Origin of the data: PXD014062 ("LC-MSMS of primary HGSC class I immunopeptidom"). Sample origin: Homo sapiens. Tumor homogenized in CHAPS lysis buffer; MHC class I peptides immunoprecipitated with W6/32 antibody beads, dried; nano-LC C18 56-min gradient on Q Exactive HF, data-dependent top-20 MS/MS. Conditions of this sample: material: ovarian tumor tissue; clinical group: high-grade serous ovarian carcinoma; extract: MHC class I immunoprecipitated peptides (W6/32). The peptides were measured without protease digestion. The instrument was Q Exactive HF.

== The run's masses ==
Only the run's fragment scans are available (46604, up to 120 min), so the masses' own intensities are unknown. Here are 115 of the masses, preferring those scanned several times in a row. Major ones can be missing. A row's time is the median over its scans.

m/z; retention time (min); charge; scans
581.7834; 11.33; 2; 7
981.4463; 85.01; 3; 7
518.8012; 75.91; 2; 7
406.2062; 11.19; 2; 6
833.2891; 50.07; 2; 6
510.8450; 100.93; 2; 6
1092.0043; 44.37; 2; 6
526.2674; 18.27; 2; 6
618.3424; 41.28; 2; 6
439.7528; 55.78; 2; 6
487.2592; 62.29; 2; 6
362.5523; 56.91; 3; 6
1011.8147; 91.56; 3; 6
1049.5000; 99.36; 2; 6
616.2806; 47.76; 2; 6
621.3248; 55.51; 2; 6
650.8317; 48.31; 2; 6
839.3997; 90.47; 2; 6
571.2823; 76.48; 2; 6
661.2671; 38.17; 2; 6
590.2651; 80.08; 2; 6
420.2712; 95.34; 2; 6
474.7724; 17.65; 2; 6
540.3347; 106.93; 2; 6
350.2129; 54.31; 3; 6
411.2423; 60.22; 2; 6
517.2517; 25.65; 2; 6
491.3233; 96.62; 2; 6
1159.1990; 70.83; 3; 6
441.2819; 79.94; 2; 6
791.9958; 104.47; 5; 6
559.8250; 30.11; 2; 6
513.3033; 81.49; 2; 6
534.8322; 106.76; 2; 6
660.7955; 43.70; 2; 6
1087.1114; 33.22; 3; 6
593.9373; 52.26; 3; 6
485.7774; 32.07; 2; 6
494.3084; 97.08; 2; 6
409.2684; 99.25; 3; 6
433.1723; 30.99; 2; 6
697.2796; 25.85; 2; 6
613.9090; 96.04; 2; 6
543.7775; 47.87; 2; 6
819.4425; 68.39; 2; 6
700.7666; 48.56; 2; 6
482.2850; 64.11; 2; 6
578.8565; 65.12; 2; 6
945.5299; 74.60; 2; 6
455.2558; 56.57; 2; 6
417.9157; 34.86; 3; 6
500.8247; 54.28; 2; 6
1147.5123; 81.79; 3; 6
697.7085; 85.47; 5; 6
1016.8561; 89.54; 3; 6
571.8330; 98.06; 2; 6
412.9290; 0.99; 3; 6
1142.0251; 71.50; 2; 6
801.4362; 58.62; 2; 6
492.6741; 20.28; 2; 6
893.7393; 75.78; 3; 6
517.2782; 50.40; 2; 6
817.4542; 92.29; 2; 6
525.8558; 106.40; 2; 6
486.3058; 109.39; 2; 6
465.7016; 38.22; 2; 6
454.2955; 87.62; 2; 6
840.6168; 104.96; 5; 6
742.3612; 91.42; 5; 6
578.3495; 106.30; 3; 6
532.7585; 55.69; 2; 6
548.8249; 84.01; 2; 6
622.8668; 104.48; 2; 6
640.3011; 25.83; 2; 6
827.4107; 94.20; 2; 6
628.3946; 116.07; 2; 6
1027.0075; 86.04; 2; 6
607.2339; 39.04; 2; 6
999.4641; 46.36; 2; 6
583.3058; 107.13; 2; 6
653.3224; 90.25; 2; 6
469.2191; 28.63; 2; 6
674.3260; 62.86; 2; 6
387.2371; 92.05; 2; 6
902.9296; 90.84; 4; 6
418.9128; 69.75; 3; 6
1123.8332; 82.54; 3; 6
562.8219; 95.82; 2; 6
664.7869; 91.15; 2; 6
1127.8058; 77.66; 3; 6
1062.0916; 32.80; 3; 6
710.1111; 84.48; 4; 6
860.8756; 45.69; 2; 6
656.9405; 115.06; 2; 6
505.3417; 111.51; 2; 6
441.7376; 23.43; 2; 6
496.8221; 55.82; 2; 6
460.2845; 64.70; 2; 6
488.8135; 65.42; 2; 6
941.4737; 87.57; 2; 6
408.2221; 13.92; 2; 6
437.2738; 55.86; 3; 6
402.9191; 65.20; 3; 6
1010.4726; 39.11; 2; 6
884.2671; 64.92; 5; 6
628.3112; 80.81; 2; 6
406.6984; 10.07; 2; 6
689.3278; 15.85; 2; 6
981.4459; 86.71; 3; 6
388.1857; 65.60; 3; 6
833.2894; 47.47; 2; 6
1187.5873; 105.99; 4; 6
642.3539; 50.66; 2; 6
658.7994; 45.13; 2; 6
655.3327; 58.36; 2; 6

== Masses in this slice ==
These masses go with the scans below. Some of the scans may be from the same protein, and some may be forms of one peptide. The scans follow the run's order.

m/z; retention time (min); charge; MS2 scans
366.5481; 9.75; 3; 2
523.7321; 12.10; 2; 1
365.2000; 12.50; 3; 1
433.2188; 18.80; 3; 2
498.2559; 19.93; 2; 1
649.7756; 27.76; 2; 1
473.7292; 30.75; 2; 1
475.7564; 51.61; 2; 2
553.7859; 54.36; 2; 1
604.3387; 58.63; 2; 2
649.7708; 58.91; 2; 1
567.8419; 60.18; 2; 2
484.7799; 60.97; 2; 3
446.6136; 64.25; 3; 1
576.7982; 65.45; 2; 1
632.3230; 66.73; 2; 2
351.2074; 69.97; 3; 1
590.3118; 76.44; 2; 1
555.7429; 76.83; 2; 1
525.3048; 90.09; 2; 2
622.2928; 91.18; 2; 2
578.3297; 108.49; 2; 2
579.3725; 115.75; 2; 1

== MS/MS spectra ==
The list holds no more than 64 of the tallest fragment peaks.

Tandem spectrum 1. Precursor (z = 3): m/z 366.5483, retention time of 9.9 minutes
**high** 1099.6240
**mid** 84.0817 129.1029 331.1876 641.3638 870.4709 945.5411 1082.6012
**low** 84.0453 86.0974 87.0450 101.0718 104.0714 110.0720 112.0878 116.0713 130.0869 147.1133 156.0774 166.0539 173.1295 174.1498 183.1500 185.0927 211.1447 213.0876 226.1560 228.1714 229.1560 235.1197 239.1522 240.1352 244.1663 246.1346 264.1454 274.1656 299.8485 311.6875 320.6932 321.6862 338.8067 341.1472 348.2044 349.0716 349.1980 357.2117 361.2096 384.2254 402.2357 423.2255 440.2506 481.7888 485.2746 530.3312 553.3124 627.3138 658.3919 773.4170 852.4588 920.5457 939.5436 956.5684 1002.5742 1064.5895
Top candidate: KVPDQKGTPK
Estimated probability: 99%
Source protein: Sterile alpha motif domain-containing protein 12 (SAMD12, Q8N8I0)
Ions assigned: immonium Q-NH3 at 84.0453 | immonium K-NH3 at 84.0817 | immonium Q at 101.0718 | y(1)-H2O at 129.1029 | y(1)-NH3 at 130.0869 | y(1) at 147.1133 | b(2)-NH3 at 211.1447 | y(2)-H2O at 226.1560 | b(2) at 228.1714 | y(2) at 244.1663 | y(6)-H2O²⁺ at 320.6932 | internal-PDQ at 341.1472 | y(4)-H2O at 384.2254 | y(4) at 402.2357 | b(4)-NH3 at 423.2255 | b(4) at 440.2506 | y(9)²⁺ at 485.2746 | y(5) at 530.3312 | internal-PDQKGT at 627.3138 | y(6)-NH3 at 641.3638 | y(6) at 658.3919 | y(7) at 773.4170 | y(8)-H2O at 852.4588 | y(8) at 870.4709

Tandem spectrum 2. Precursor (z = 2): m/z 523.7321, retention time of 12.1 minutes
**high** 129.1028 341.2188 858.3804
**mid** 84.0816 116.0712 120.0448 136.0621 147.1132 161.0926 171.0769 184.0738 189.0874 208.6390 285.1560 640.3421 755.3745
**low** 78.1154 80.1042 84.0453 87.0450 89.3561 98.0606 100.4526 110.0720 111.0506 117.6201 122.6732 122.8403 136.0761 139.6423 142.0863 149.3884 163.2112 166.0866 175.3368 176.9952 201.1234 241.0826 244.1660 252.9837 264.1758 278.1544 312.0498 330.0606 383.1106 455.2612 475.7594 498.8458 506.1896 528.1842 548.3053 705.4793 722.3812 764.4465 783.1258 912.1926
Top candidate: STCDGQNPPK
Estimated probability: 99%
Source protein: NF-kappa-B-repressing factor (NKRF, O15226)
Ions assigned: immonium Q-NH3 at 84.0453 | immonium K-NH3 at 84.0816 | y(1)-H2O at 129.1028 | y(1) at 147.1132 | a(2) at 161.0926 | b(2)-H2O at 171.0769 | b(2) at 189.0874 | y(2) at 244.1660 | y(3) at 341.2188 | y(4) at 455.2612 | y(6) at 640.3421 | y(7) at 755.3745 | y(8) at 858.3804

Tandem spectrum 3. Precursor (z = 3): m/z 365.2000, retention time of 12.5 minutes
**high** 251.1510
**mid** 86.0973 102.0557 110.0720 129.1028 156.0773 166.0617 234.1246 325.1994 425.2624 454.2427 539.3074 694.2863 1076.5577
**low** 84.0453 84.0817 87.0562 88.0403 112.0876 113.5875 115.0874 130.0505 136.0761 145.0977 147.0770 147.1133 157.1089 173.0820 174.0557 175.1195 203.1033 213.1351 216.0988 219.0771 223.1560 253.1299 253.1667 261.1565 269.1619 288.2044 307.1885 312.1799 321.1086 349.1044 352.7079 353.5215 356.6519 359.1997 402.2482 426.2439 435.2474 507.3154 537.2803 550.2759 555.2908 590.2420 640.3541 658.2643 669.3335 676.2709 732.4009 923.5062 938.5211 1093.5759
Top candidate: RPAETNLRH
Estimated probability: 99%
Source protein: Glutamine synthetase (GLUL, P15104)
Ions assigned: immonium E-H2O at 84.0453 | immonium L/I at 86.0973 | immonium N at 87.0562 | immonium E at 102.0557 | immonium H at 110.0720 | immonium R-NH3 at 112.0876 | y(1) at 156.0773 | y(3)²⁺ at 213.1351 | b(3)-H2O at 307.1885 | y(2) at 312.1799 | b(3) at 325.1994 | prec-H2O³⁺ at 359.1997 | y(3) at 425.2624 | a(4) at 426.2439 | b(4) at 454.2427 | b(5)-H2O at 537.2803 | y(4) at 539.3074 | b(5) at 555.2908 | y(5) at 640.3541 | b(6) at 669.3335 | b(8) at 938.5211

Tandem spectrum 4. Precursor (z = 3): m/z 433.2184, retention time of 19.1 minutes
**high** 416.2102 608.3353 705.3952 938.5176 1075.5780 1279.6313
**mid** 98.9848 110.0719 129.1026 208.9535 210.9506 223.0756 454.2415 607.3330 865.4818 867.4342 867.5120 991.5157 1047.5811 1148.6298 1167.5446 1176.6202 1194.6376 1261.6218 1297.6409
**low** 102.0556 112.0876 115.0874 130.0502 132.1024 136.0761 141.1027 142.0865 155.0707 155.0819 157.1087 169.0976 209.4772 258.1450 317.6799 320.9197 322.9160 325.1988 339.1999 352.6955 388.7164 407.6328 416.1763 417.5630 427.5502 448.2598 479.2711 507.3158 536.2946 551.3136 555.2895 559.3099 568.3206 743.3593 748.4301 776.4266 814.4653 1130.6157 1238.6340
Compared with scan 3, this peptide measures about 204.06 Da heavier. Recurring here: that scan's b(3), b(4), b(5) and b(8). Shifted by that mass: scan 3's y(4) to 743.3593 (y(6) here).
Top candidate: RPAETNLRHTC
Estimated probability: 98%
Source protein: Glutamine synthetase (GLUL, P15104)
Ions assigned: immonium E at 102.0556 | immonium H at 110.0719 | immonium R-NH3 at 112.0876 | y(2) at 223.0756 | b(3) at 325.1988 | b(4) at 454.2415 | b(5) at 555.2895 | y(6) at 743.3593 | b(8) at 938.5176 | a(9) at 1047.5811 | b(9) at 1075.5780 | a(10) at 1148.6298 | b(10) at 1176.6202 | prec at 1297.6409

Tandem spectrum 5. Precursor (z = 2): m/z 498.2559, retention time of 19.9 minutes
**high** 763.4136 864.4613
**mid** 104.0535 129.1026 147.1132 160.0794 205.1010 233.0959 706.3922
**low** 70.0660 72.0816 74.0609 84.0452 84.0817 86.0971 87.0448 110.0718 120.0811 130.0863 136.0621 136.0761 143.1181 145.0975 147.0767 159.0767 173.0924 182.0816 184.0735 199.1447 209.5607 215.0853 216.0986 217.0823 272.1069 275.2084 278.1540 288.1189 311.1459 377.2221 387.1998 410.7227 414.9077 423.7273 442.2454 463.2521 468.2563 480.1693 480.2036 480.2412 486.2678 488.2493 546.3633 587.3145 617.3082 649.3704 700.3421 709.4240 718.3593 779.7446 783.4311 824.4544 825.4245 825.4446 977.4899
Top candidate: MTGGGSKVMK
Estimated probability: 99%
Source protein: Structural maintenance of chromosomes protein 4 (SMC4, Q9NTJ3)
Ions assigned: immonium V at 72.0816 | immonium T at 74.0609 | immonium K-NH3 at 84.0817 | immonium M at 104.0535 | y(1)-H2O at 129.1026 | y(1)-NH3 at 130.0863 | y(1) at 147.1132 | internal-TG at 159.0767 | a(2) at 205.1010 | b(2)-H2O at 215.0853 | internal-TGG at 216.0986 | b(2) at 233.0959 | b(3)-H2O at 272.1069 | y(2) at 278.1540 | y(3) at 377.2221 | y(9)-H2O²⁺ at 423.7273 | y(6) at 649.3704 | b(8)-H2O at 700.3421 | y(7) at 706.3922 | b(8) at 718.3593 | y(8) at 763.4136 | y(9) at 864.4613

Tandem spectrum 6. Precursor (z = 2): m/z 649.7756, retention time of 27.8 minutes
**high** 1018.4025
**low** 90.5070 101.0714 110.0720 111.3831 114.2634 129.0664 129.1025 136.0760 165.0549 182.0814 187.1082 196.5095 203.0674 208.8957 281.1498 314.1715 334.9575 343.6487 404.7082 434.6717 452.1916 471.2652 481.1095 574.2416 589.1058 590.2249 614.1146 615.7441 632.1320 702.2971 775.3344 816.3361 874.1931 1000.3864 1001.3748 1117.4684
Top candidate: RMNGDQNSDVY
Estimated probability: 99%
Source protein: Farnesyl pyrophosphate synthase (FDPS, P14324)
Ions assigned: immonium Q at 101.0714 | immonium Y at 136.0760 | y(1) at 182.0814 | internal-SD at 203.0674 | y(2) at 281.1498 | b(8)²⁺ at 452.1916 | b(5) at 574.2416 | b(6) at 702.2971 | b(7) at 816.3361 | b(9)-H2O at 1000.3864 | b(9)-NH3 at 1001.3748 | b(9) at 1018.4025 | b(10) at 1117.4684

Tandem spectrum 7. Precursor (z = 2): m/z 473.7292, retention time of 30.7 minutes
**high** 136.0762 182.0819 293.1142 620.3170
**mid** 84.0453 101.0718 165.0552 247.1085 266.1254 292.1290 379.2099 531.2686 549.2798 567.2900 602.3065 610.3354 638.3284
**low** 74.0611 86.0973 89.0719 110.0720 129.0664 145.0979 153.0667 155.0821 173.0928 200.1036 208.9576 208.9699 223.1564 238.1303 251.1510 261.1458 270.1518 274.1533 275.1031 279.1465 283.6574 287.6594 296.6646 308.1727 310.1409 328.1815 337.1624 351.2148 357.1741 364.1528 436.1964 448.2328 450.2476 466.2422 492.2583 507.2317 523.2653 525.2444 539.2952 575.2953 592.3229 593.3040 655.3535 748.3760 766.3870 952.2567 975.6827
Top candidate: not identified

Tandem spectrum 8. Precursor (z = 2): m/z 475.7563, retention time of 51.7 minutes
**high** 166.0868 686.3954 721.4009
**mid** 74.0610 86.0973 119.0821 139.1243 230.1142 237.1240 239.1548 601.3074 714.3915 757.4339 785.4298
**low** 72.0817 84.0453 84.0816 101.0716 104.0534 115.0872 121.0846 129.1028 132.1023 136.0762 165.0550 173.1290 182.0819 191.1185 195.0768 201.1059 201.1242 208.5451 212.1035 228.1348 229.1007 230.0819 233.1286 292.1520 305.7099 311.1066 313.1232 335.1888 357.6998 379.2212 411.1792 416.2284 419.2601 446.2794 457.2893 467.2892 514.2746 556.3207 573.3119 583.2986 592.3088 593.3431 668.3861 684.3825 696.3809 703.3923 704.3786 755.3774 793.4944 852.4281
Top candidate: TQQRSIAF
Estimated probability: 99%
Source protein: Arginine/serine-rich protein 1 (RSRP1, Q9BUV0)
Ions assigned: a(1) at 74.0610 | immonium Q-NH3 at 84.0453 | immonium L/I at 86.0973 | immonium Q at 101.0716 | y(1) at 166.0868 | internal-SI-CO at 173.1290 | internal-SI at 201.1242 | b(2)-H2O at 212.1035 | b(2) at 230.1142 | y(2) at 237.1240 | b(5)-H2O²⁺ at 292.1520 | b(6)²⁺ at 357.6998 | y(7)-H2O²⁺ at 416.2284 | b(4) at 514.2746 | a(5) at 573.3119 | b(5)-H2O at 583.2986 | y(5) at 593.3431 | b(5) at 601.3074 | a(6) at 686.3954 | b(6)-H2O at 696.3809 | y(6)-H2O at 703.3923 | y(6)-NH3 at 704.3786 | b(6) at 714.3915 | y(6) at 721.4009 | a(7) at 757.4339 | b(7) at 785.4298

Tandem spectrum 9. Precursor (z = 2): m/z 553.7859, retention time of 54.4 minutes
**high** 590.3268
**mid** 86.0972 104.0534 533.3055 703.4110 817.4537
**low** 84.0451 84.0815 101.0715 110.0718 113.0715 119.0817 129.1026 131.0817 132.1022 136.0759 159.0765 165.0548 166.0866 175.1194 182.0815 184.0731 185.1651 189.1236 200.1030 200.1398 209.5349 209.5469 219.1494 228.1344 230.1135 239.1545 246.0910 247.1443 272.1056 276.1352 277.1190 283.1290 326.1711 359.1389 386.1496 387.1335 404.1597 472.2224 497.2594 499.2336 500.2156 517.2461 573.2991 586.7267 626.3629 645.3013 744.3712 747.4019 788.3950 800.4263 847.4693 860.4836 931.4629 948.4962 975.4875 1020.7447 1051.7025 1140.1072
Top candidate: GTMNLGGSLTR
Estimated probability: 99%
Source protein: F-actin-capping protein subunit beta (CAPZB, P47756)
Ions assigned: immonium L/I at 86.0972 | immonium M at 104.0534 | a(2) at 131.0817 | b(2) at 159.0765 | y(1) at 175.1194 | internal-NL-CO at 200.1398 | internal-NL at 228.1344 | internal-MN at 246.0910 | b(3)-H2O at 272.1056 | b(4)-H2O at 386.1496 | b(4)-NH3 at 387.1335 | b(4) at 404.1597 | b(5)-H2O at 499.2336 | b(5)-NH3 at 500.2156 | b(5) at 517.2461 | y(5) at 533.3055 | y(6)-NH3 at 573.2991 | y(6) at 590.3268 | y(7) at 703.4110 | y(8)-NH3 at 800.4263 | y(8) at 817.4537 | y(9)-NH3 at 931.4629 | y(9) at 948.4962

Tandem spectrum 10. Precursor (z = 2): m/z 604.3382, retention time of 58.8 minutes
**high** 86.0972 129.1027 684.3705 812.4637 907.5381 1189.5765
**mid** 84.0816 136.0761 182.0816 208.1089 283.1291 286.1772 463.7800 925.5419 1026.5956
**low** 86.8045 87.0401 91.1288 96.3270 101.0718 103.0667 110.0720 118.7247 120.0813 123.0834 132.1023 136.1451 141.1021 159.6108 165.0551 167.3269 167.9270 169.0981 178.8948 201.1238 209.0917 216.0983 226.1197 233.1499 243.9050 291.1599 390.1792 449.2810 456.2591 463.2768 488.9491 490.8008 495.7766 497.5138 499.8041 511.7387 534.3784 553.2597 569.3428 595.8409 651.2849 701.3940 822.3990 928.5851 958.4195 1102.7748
Top candidate: RVAELDKITY
Estimated probability: 99%
Source protein: Structural maintenance of chromosomes protein 4 (SMC4, Q9NTJ3)
Ions assigned: immonium K-NH3 at 84.0816 | immonium L/I at 86.0972 | immonium Y at 136.0761 | y(1) at 182.0816 | y(2) at 283.1291 | b(4) at 456.2591 | b(8)²⁺ at 463.2768 | b(5) at 569.3428 | b(6) at 684.3705 | b(7) at 812.4637 | b(8)-H2O at 907.5381 | b(8) at 925.5419 | b(9) at 1026.5956

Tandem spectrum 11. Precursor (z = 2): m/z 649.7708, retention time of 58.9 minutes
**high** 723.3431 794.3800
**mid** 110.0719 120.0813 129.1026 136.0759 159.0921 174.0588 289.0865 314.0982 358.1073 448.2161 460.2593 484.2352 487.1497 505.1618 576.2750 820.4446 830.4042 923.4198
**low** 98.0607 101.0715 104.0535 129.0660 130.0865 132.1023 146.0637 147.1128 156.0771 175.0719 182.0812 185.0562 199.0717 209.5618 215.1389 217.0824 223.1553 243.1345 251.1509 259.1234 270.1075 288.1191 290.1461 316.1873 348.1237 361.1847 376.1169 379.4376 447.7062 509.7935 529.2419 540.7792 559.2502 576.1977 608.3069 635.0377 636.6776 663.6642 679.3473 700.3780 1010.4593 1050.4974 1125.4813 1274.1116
Top candidate: (+42.01)-MDSEAFQSARD
Estimated probability: 99%
Source protein: RelA-associated inhibitor (PPP1R13L, Q8WUF5)
Ions assigned: immonium Q at 101.0715 | immonium M at 104.0535 | immonium F at 120.0813 | a(1) at 146.0637 | b(1) at 174.0588 | internal-SE-H2O at 199.0717 | internal-SE at 217.0824 | internal-SEA-H2O at 270.1075 | internal-SEA at 288.1191 | b(2) at 289.0865 | y(2) at 290.1461 | a(3) at 348.1237 | b(3)-H2O at 358.1073 | y(3) at 361.1847 | b(3) at 376.1169 | y(4) at 448.2161 | b(4)-H2O at 487.1497 | b(4) at 505.1618 | y(5)-NH3 at 559.2502 | b(5) at 576.1977 | y(5) at 576.2750 | y(6) at 723.3431 | y(7) at 794.3800 | y(8) at 923.4198 | y(9) at 1010.4593 | y(10) at 1125.4813

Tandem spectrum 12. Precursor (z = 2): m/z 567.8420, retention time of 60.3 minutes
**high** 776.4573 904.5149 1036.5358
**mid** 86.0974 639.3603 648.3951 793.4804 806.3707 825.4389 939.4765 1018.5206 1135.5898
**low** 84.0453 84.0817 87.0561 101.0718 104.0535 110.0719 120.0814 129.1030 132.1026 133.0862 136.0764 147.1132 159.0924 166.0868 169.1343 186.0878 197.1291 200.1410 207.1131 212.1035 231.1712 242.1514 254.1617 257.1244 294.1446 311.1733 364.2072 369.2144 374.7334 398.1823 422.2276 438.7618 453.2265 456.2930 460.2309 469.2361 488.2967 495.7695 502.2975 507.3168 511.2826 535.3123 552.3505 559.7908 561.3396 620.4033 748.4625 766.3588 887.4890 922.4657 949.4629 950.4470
Top candidate: RQHILQQVL
Estimated probability: 99%
Source protein: Sterile alpha motif domain-containing protein 12 (SAMD12, Q8N8I0)
Ions assigned: immonium Q-NH3 at 84.0453 | immonium L/I at 86.0974 | immonium Q at 101.0718 | immonium H at 110.0719 | y(1) at 132.1026 | y(2) at 231.1712 | b(3) at 422.2276 | b(8)²⁺ at 502.2975 | a(4) at 507.3168 | b(4) at 535.3123 | a(5) at 620.4033 | b(5) at 648.3951 | a(6) at 748.4625 | b(6) at 776.4573 | b(7)-NH3 at 887.4890 | b(7) at 904.5149

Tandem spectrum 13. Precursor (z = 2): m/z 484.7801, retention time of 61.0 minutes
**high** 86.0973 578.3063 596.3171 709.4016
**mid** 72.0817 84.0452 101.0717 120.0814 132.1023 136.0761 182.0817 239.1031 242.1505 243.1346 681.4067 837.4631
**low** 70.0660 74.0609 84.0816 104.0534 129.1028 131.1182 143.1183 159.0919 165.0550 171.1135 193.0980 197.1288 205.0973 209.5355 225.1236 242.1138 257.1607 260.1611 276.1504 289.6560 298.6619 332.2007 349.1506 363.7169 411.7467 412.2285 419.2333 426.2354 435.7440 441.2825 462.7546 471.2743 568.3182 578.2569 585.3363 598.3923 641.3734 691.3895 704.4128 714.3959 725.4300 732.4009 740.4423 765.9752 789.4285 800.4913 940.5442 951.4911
Top candidate: RPASPSLQL
Estimated probability: 98%
Source protein: RelA-associated inhibitor (PPP1R13L, Q8WUF5)
Ions assigned: immonium P at 70.0660 | immonium Q-NH3 at 84.0452 | immonium L/I at 86.0973 | immonium Q at 101.0717 | y(1) at 132.1023 | y(2)-H2O at 242.1505 | y(2)-NH3 at 243.1346 | y(2) at 260.1611 | b(6)-H2O²⁺ at 289.6560 | b(6)²⁺ at 298.6619 | b(4) at 412.2285 | b(8)²⁺ at 419.2333 | internal-PSLQ at 426.2354 | a(6) at 568.3182 | b(6)-H2O at 578.3063 | b(6) at 596.3171 | a(7) at 681.4067 | b(7)-H2O at 691.3895 | b(7) at 709.4016 | b(8) at 837.4631
Likely also present: KQALSGFGY, charge 2, m/z 485.75; its peaks: y(1) at 182.0817 | y(2) at 239.1031 | b(2) at 257.1607 | b(4) at 441.2825 | b(6) at 585.3363 | b(7) at 732.4009 | b(8) at 789.4285

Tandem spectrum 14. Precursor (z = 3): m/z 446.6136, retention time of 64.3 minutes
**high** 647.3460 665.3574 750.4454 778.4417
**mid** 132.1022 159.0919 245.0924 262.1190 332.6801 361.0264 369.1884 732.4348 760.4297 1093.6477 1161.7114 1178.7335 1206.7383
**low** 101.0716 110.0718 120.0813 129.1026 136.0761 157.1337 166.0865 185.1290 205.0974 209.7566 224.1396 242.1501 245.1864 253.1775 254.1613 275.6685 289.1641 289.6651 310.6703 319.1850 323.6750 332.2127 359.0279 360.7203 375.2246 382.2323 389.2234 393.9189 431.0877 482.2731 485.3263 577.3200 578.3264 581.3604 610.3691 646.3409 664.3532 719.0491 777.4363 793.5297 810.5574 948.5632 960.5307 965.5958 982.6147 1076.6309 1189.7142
Top candidate: RPDIKKVQQLL
Estimated probability: 99%
Source protein: Interleukin-1 receptor-associated kinase 4 (IRAK4, Q9NWZ3)
Ions assigned: immonium Q at 101.0716 | y(1) at 132.1022 | y(2) at 245.1864 | b(2) at 254.1613 | b(3) at 369.1884 | b(4) at 482.2731 | y(8)²⁺ at 485.3263 | b(5) at 610.3691 | b(8)-NH3 at 948.5632 | b(8) at 965.5958 | b(9)-NH3 at 1076.6309 | b(9) at 1093.6477 | a(10) at 1178.7335 | b(10)-NH3 at 1189.7142 | b(10) at 1206.7383

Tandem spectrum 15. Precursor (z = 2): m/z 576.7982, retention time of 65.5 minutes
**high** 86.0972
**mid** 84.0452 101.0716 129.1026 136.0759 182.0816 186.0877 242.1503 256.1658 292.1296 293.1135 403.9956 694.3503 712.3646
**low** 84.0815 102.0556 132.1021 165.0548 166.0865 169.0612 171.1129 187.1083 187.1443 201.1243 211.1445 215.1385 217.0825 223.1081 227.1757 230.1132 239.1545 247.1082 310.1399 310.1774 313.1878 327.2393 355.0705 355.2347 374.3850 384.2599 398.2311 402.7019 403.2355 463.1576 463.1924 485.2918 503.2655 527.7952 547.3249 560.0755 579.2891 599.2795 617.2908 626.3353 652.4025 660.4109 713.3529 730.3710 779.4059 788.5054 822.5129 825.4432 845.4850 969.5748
Top candidate: TQQGTTILQY
Estimated probability: 99%
Source protein: Cyclic AMP-dependent transcription factor ATF-1 (ATF1, P18846)
Ions assigned: immonium Q-NH3 at 84.0452 | immonium L/I at 86.0972 | immonium Q at 101.0716 | immonium Y at 136.0759 | y(1) at 182.0816 | b(2) at 230.1132 | y(2)-H2O at 292.1296 | y(2)-NH3 at 293.1135 | y(2) at 310.1399 | internal-ILQ at 355.2347 | b(6)-H2O at 599.2795 | b(6) at 617.2908 | b(7)-H2O at 712.3646 | b(7)-NH3 at 713.3529 | b(7) at 730.3710 | b(8)-H2O at 825.4432

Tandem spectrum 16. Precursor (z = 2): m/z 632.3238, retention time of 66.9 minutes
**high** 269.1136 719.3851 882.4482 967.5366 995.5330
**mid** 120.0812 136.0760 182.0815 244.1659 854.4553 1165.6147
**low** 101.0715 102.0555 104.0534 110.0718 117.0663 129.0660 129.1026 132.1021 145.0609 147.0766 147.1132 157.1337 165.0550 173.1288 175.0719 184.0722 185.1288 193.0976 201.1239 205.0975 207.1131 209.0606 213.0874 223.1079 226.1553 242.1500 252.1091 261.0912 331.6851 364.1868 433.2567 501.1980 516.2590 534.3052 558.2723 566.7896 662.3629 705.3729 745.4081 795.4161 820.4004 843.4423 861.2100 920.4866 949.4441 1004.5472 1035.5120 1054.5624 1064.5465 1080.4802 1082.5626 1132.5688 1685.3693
Top candidate: RLYTQGYISY
Estimated probability: 99%
Source protein: DNA topoisomerase 3-beta-1 (TOP3B, O95985)
Ions assigned: immonium Q at 101.0715 | immonium Y at 136.0760 | internal-IS-CO at 173.1288 | y(1) at 182.0815 | internal-IS at 201.1239 | y(2) at 269.1136 | b(5)²⁺ at 331.6851 | y(3)-H2O at 364.1868 | b(3) at 433.2567 | b(4) at 534.3052 | b(5) at 662.3629 | b(6) at 719.3851 | a(7) at 854.4553 | b(7) at 882.4482 | a(8) at 967.5366 | b(8) at 995.5330 | b(9)-H2O at 1064.5465 | b(9) at 1082.5626

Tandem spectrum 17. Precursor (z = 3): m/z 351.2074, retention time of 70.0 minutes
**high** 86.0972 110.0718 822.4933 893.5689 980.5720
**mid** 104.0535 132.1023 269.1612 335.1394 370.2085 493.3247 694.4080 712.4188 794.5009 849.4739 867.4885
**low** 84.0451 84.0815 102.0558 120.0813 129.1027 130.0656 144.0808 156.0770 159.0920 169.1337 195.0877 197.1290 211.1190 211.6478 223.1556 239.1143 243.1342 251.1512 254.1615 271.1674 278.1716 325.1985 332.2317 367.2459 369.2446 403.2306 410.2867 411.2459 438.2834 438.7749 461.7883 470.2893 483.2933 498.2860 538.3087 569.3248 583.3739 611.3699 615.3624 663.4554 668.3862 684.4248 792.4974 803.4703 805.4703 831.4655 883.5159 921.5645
Top candidate: APRLMITHI
Estimated probability: 99%
Source protein: Structural maintenance of chromosomes protein 4 (SMC4, Q9NTJ3)
Ions assigned: immonium L/I at 86.0972 | immonium M at 104.0535 | immonium H at 110.0718 | y(1) at 132.1023 | internal-TH-CO at 211.1190 | internal-TH at 239.1143 | y(2)-H2O at 251.1512 | internal-PR at 254.1615 | y(2) at 269.1612 | b(3) at 325.1985 | internal-PRL at 367.2459 | y(3) at 370.2085 | a(4) at 410.2867 | b(4) at 438.2834 | y(4) at 483.2933 | internal-PRLM at 498.2860 | b(5) at 569.3248 | internal-PRLMI at 611.3699 | internal-PRLMIT at 712.4188 | y(7) at 883.5159 | y(8) at 980.5720

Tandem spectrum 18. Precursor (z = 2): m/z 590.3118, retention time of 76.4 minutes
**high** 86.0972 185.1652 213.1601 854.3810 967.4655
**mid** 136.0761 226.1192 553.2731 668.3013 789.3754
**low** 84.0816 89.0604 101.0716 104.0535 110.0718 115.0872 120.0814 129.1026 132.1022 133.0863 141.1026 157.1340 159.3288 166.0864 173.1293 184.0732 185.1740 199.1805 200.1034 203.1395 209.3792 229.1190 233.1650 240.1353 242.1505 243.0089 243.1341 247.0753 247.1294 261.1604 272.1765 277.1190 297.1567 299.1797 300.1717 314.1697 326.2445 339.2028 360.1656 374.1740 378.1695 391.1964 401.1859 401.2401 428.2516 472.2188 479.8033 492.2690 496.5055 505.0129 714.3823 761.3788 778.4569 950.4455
Top candidate: VIIWDTNRY
Estimated probability: 98%
Source protein: DDB1- and CUL4-associated factor 10 (DCAF10, Q5QP82)
Ions assigned: immonium L/I at 86.0972 | immonium Y at 136.0761 | a(2) at 185.1652 | b(2) at 213.1601 | internal-IW-CO at 272.1765 | internal-IW at 300.1717 | b(3) at 326.2445 | y(4) at 553.2731 | y(5) at 668.3013 | y(6) at 854.3810 | y(7)-NH3 at 950.4455 | y(7) at 967.4655

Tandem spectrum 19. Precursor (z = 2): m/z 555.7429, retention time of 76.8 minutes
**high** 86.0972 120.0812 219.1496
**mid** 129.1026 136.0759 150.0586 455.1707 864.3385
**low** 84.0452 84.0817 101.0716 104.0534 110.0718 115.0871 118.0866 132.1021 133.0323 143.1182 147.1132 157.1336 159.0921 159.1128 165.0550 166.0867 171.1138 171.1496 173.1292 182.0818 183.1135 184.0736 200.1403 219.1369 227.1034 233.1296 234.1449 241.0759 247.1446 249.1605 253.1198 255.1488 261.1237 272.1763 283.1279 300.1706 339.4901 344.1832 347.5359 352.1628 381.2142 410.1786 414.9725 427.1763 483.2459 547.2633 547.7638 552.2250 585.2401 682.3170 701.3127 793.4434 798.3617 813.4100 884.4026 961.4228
Top candidate: FVVDHCPYM
Estimated probability: 90%
Source protein: Integrator complex subunit 13 (INTS13, Q9NVM9)
Ions assigned: immonium M at 104.0534 | immonium H at 110.0718 | immonium F at 120.0812 | immonium Y at 136.0759 | y(1) at 150.0586 | a(2) at 219.1496 | internal-PY-CO at 233.1296 | internal-HC at 241.0759 | b(2) at 247.1446 | internal-PY at 261.1237 | internal-VDH at 352.1628 | y(3) at 410.1786 | internal-VDHC at 455.1707 | b(6) at 701.3127 | b(7) at 798.3617 | y(7) at 864.3385 | b(8) at 961.4228

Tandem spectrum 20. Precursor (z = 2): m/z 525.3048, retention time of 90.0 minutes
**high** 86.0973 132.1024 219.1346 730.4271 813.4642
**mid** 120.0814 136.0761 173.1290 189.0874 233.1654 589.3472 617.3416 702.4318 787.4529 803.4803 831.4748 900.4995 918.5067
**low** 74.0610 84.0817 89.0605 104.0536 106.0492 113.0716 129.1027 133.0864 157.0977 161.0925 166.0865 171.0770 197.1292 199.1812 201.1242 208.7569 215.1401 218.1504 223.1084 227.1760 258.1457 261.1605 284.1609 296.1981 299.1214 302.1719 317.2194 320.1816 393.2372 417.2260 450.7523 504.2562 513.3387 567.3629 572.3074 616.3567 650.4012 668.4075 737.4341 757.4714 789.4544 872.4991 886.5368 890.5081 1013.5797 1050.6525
Top candidate: YPRSILTSL
Estimated probability: 99%
Source protein: Transcription intermediary factor 1-alpha (TRIM24, O15164)
Ions assigned: immonium T at 74.0610 | immonium L/I at 86.0973 | y(1) at 132.1024 | immonium Y at 136.0761 | internal-TS-CO at 161.0925 | internal-TS-H2O at 171.0770 | internal-TS at 189.0874 | internal-LT-H2O at 197.1292 | internal-IL-CO at 199.1812 | y(2)-H2O at 201.1242 | internal-LT at 215.1401 | y(2) at 219.1346 | internal-IL at 227.1760 | y(3)-H2O at 302.1719 | y(3) at 320.1816 | b(3) at 417.2260 | b(8)-H2O²⁺ at 450.7523 | b(4) at 504.2562 | internal-PRSIL at 567.3629 | a(5) at 589.3472 | b(5) at 617.3416 | internal-PRSILT at 668.4075 | a(6) at 702.4318 | b(6) at 730.4271 | a(7) at 803.4803 | b(7)-H2O at 813.4642 | b(7) at 831.4748 | y(8) at 886.5368 | a(8) at 890.5081 | b(8)-H2O at 900.4995 | b(8) at 918.5067

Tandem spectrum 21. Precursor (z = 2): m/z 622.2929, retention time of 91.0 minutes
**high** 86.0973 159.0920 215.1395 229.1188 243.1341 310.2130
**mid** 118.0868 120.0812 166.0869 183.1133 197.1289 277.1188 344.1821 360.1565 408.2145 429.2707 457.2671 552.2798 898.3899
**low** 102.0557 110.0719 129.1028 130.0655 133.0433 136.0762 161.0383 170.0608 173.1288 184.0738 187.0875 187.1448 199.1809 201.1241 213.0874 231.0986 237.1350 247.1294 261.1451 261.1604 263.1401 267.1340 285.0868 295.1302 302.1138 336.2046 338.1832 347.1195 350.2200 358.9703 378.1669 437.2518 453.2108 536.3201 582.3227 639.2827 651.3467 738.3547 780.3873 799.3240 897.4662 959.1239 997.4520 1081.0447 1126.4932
Top candidate: GCWDSIHVVEV
Estimated probability: 99%
Source protein: F-actin-capping protein subunit beta (CAPZB, P47756)
Ions assigned: immonium L/I at 86.0973 | immonium E at 102.0557 | immonium H at 110.0719 | y(1) at 118.0868 | a(2) at 133.0433 | immonium W at 159.0920 | b(2) at 161.0383 | y(2)-H2O at 229.1188 | y(2) at 247.1294 | internal-HVV at 336.2046 | internal-SIH at 338.1832 | b(3) at 347.1195 | internal-IHV at 350.2200 | internal-SIHV at 437.2518 | internal-DSIH at 453.2108 | y(5) at 582.3227 | b(7) at 799.3240 | y(8) at 897.4662 | b(8) at 898.3899 | b(9) at 997.4520 | b(10) at 1126.4932

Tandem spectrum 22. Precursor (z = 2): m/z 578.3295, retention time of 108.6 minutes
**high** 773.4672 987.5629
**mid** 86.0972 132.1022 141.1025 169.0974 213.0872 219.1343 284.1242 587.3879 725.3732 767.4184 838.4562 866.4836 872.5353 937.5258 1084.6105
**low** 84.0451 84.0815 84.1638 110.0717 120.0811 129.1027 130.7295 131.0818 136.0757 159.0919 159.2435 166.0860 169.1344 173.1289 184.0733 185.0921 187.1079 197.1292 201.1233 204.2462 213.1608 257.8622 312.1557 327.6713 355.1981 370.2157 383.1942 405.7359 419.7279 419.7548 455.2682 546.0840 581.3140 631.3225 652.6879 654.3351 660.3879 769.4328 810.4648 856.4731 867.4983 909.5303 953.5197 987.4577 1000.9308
Top candidate: APDVWRIVSL
Estimated probability: 99%
Source protein: Oncostatin-M-specific receptor subunit beta (OSMR, Q99650)
Ions assigned: immonium L/I at 86.0972 | y(1) at 132.1022 | a(2) at 141.1025 | immonium W at 159.0919 | b(2) at 169.0974 | internal-PD-CO at 185.0921 | internal-VS at 187.1079 | y(2)-H2O at 201.1233 | internal-PD at 213.0872 | internal-IV at 213.1608 | y(2) at 219.1343 | b(3) at 284.1242 | internal-PDV at 312.1557 | a(4) at 355.1981 | b(4) at 383.1942 | b(7)²⁺ at 419.7279 | y(5) at 587.3879 | internal-PDVWR at 654.3351 | b(6) at 725.3732 | internal-PDVWRI at 767.4184 | y(6) at 773.4672 | a(7) at 810.4648 | b(7) at 838.4562 | y(7) at 872.5353 | a(8) at 909.5303 | b(8) at 937.5258 | y(8) at 987.5629 | y(9) at 1084.6105

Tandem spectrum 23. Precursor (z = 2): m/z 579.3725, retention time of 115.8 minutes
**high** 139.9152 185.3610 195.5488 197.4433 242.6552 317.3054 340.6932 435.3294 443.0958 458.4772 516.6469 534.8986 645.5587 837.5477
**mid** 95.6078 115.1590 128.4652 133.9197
Top candidate: LARRLLNRF-(-0.98)
Estimated probability: 60%
Source protein: Large ribosomal subunit protein uL18 (RPL5, P46777), if the peptide is right
Ions assigned: b(7) at 837.5477

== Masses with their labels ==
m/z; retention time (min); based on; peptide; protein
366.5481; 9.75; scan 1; KVPDQKGTPK; SAMD12
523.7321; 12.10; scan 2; STCDGQNPPK; NKRF
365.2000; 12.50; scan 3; RPAETNLRH; GLUL
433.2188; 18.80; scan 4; RPAETNLRHTC; GLUL
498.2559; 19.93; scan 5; MTGGGSKVMK; SMC4
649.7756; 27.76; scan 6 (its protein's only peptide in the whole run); RMNGDQNSDVY; FDPS (rests on one peptide)
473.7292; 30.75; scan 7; unknown; -
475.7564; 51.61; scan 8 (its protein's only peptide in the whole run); TQQRSIAF; RSRP1 (rests on one peptide)
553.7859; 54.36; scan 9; GTMNLGGSLTR; CAPZB
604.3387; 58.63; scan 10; RVAELDKITY; SMC4
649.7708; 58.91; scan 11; (+42.01)-MDSEAFQSARD; PPP1R13L
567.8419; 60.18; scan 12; RQHILQQVL; SAMD12
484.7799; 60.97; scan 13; RPASPSLQL; PPP1R13L
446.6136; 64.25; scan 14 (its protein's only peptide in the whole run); RPDIKKVQQLL; IRAK4 (rests on one peptide)
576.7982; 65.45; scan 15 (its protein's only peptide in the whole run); TQQGTTILQY; ATF1 (rests on one peptide)
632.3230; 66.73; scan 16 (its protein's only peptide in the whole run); RLYTQGYISY; TOP3B (rests on one peptide)
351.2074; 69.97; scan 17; APRLMITHI; SMC4
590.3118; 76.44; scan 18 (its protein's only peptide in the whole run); VIIWDTNRY; DCAF10 (rests on one peptide)
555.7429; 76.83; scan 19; FVVDHCPYM; INTS13
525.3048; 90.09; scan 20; YPRSILTSL; TRIM24
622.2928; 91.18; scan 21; GCWDSIHVVEV; CAPZB
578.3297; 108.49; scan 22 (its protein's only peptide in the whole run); APDVWRIVSL; OSMR (rests on one peptide)
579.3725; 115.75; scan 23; LARRLLNRF-(-0.98) (uncertain); RPL5, if the peptide is right

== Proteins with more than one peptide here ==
- Scans 1 and 12: 2 peptides of Sterile alpha motif domain-containing protein 12 (SAMD12, Q8N8I0). These scans cover residues 45-54 and 130-138 of its 201 residues.
- Scans 3 and 4: 2 peptides of Glutamine synthetase (GLUL, P15104). These scans cover residues 107-117 of its 373 residues.
- Scans 5, 10 and 17: 3 peptides of Structural maintenance of chromosomes protein 4 (SMC4, Q9NTJ3). These scans cover residues 79-87, 751-760 and 1106-1115 of its 1288 residues.
- Scans 9 and 21: 2 peptides of F-actin-capping protein subunit beta (CAPZB, P47756). These scans cover residues 146-156 and 185-195 of its 272 residues.
- Scans 11 and 13: 2 peptides of RelA-associated inhibitor (PPP1R13L, Q8WUF5). These scans cover residues 1-11 and 277-285 of its 828 residues.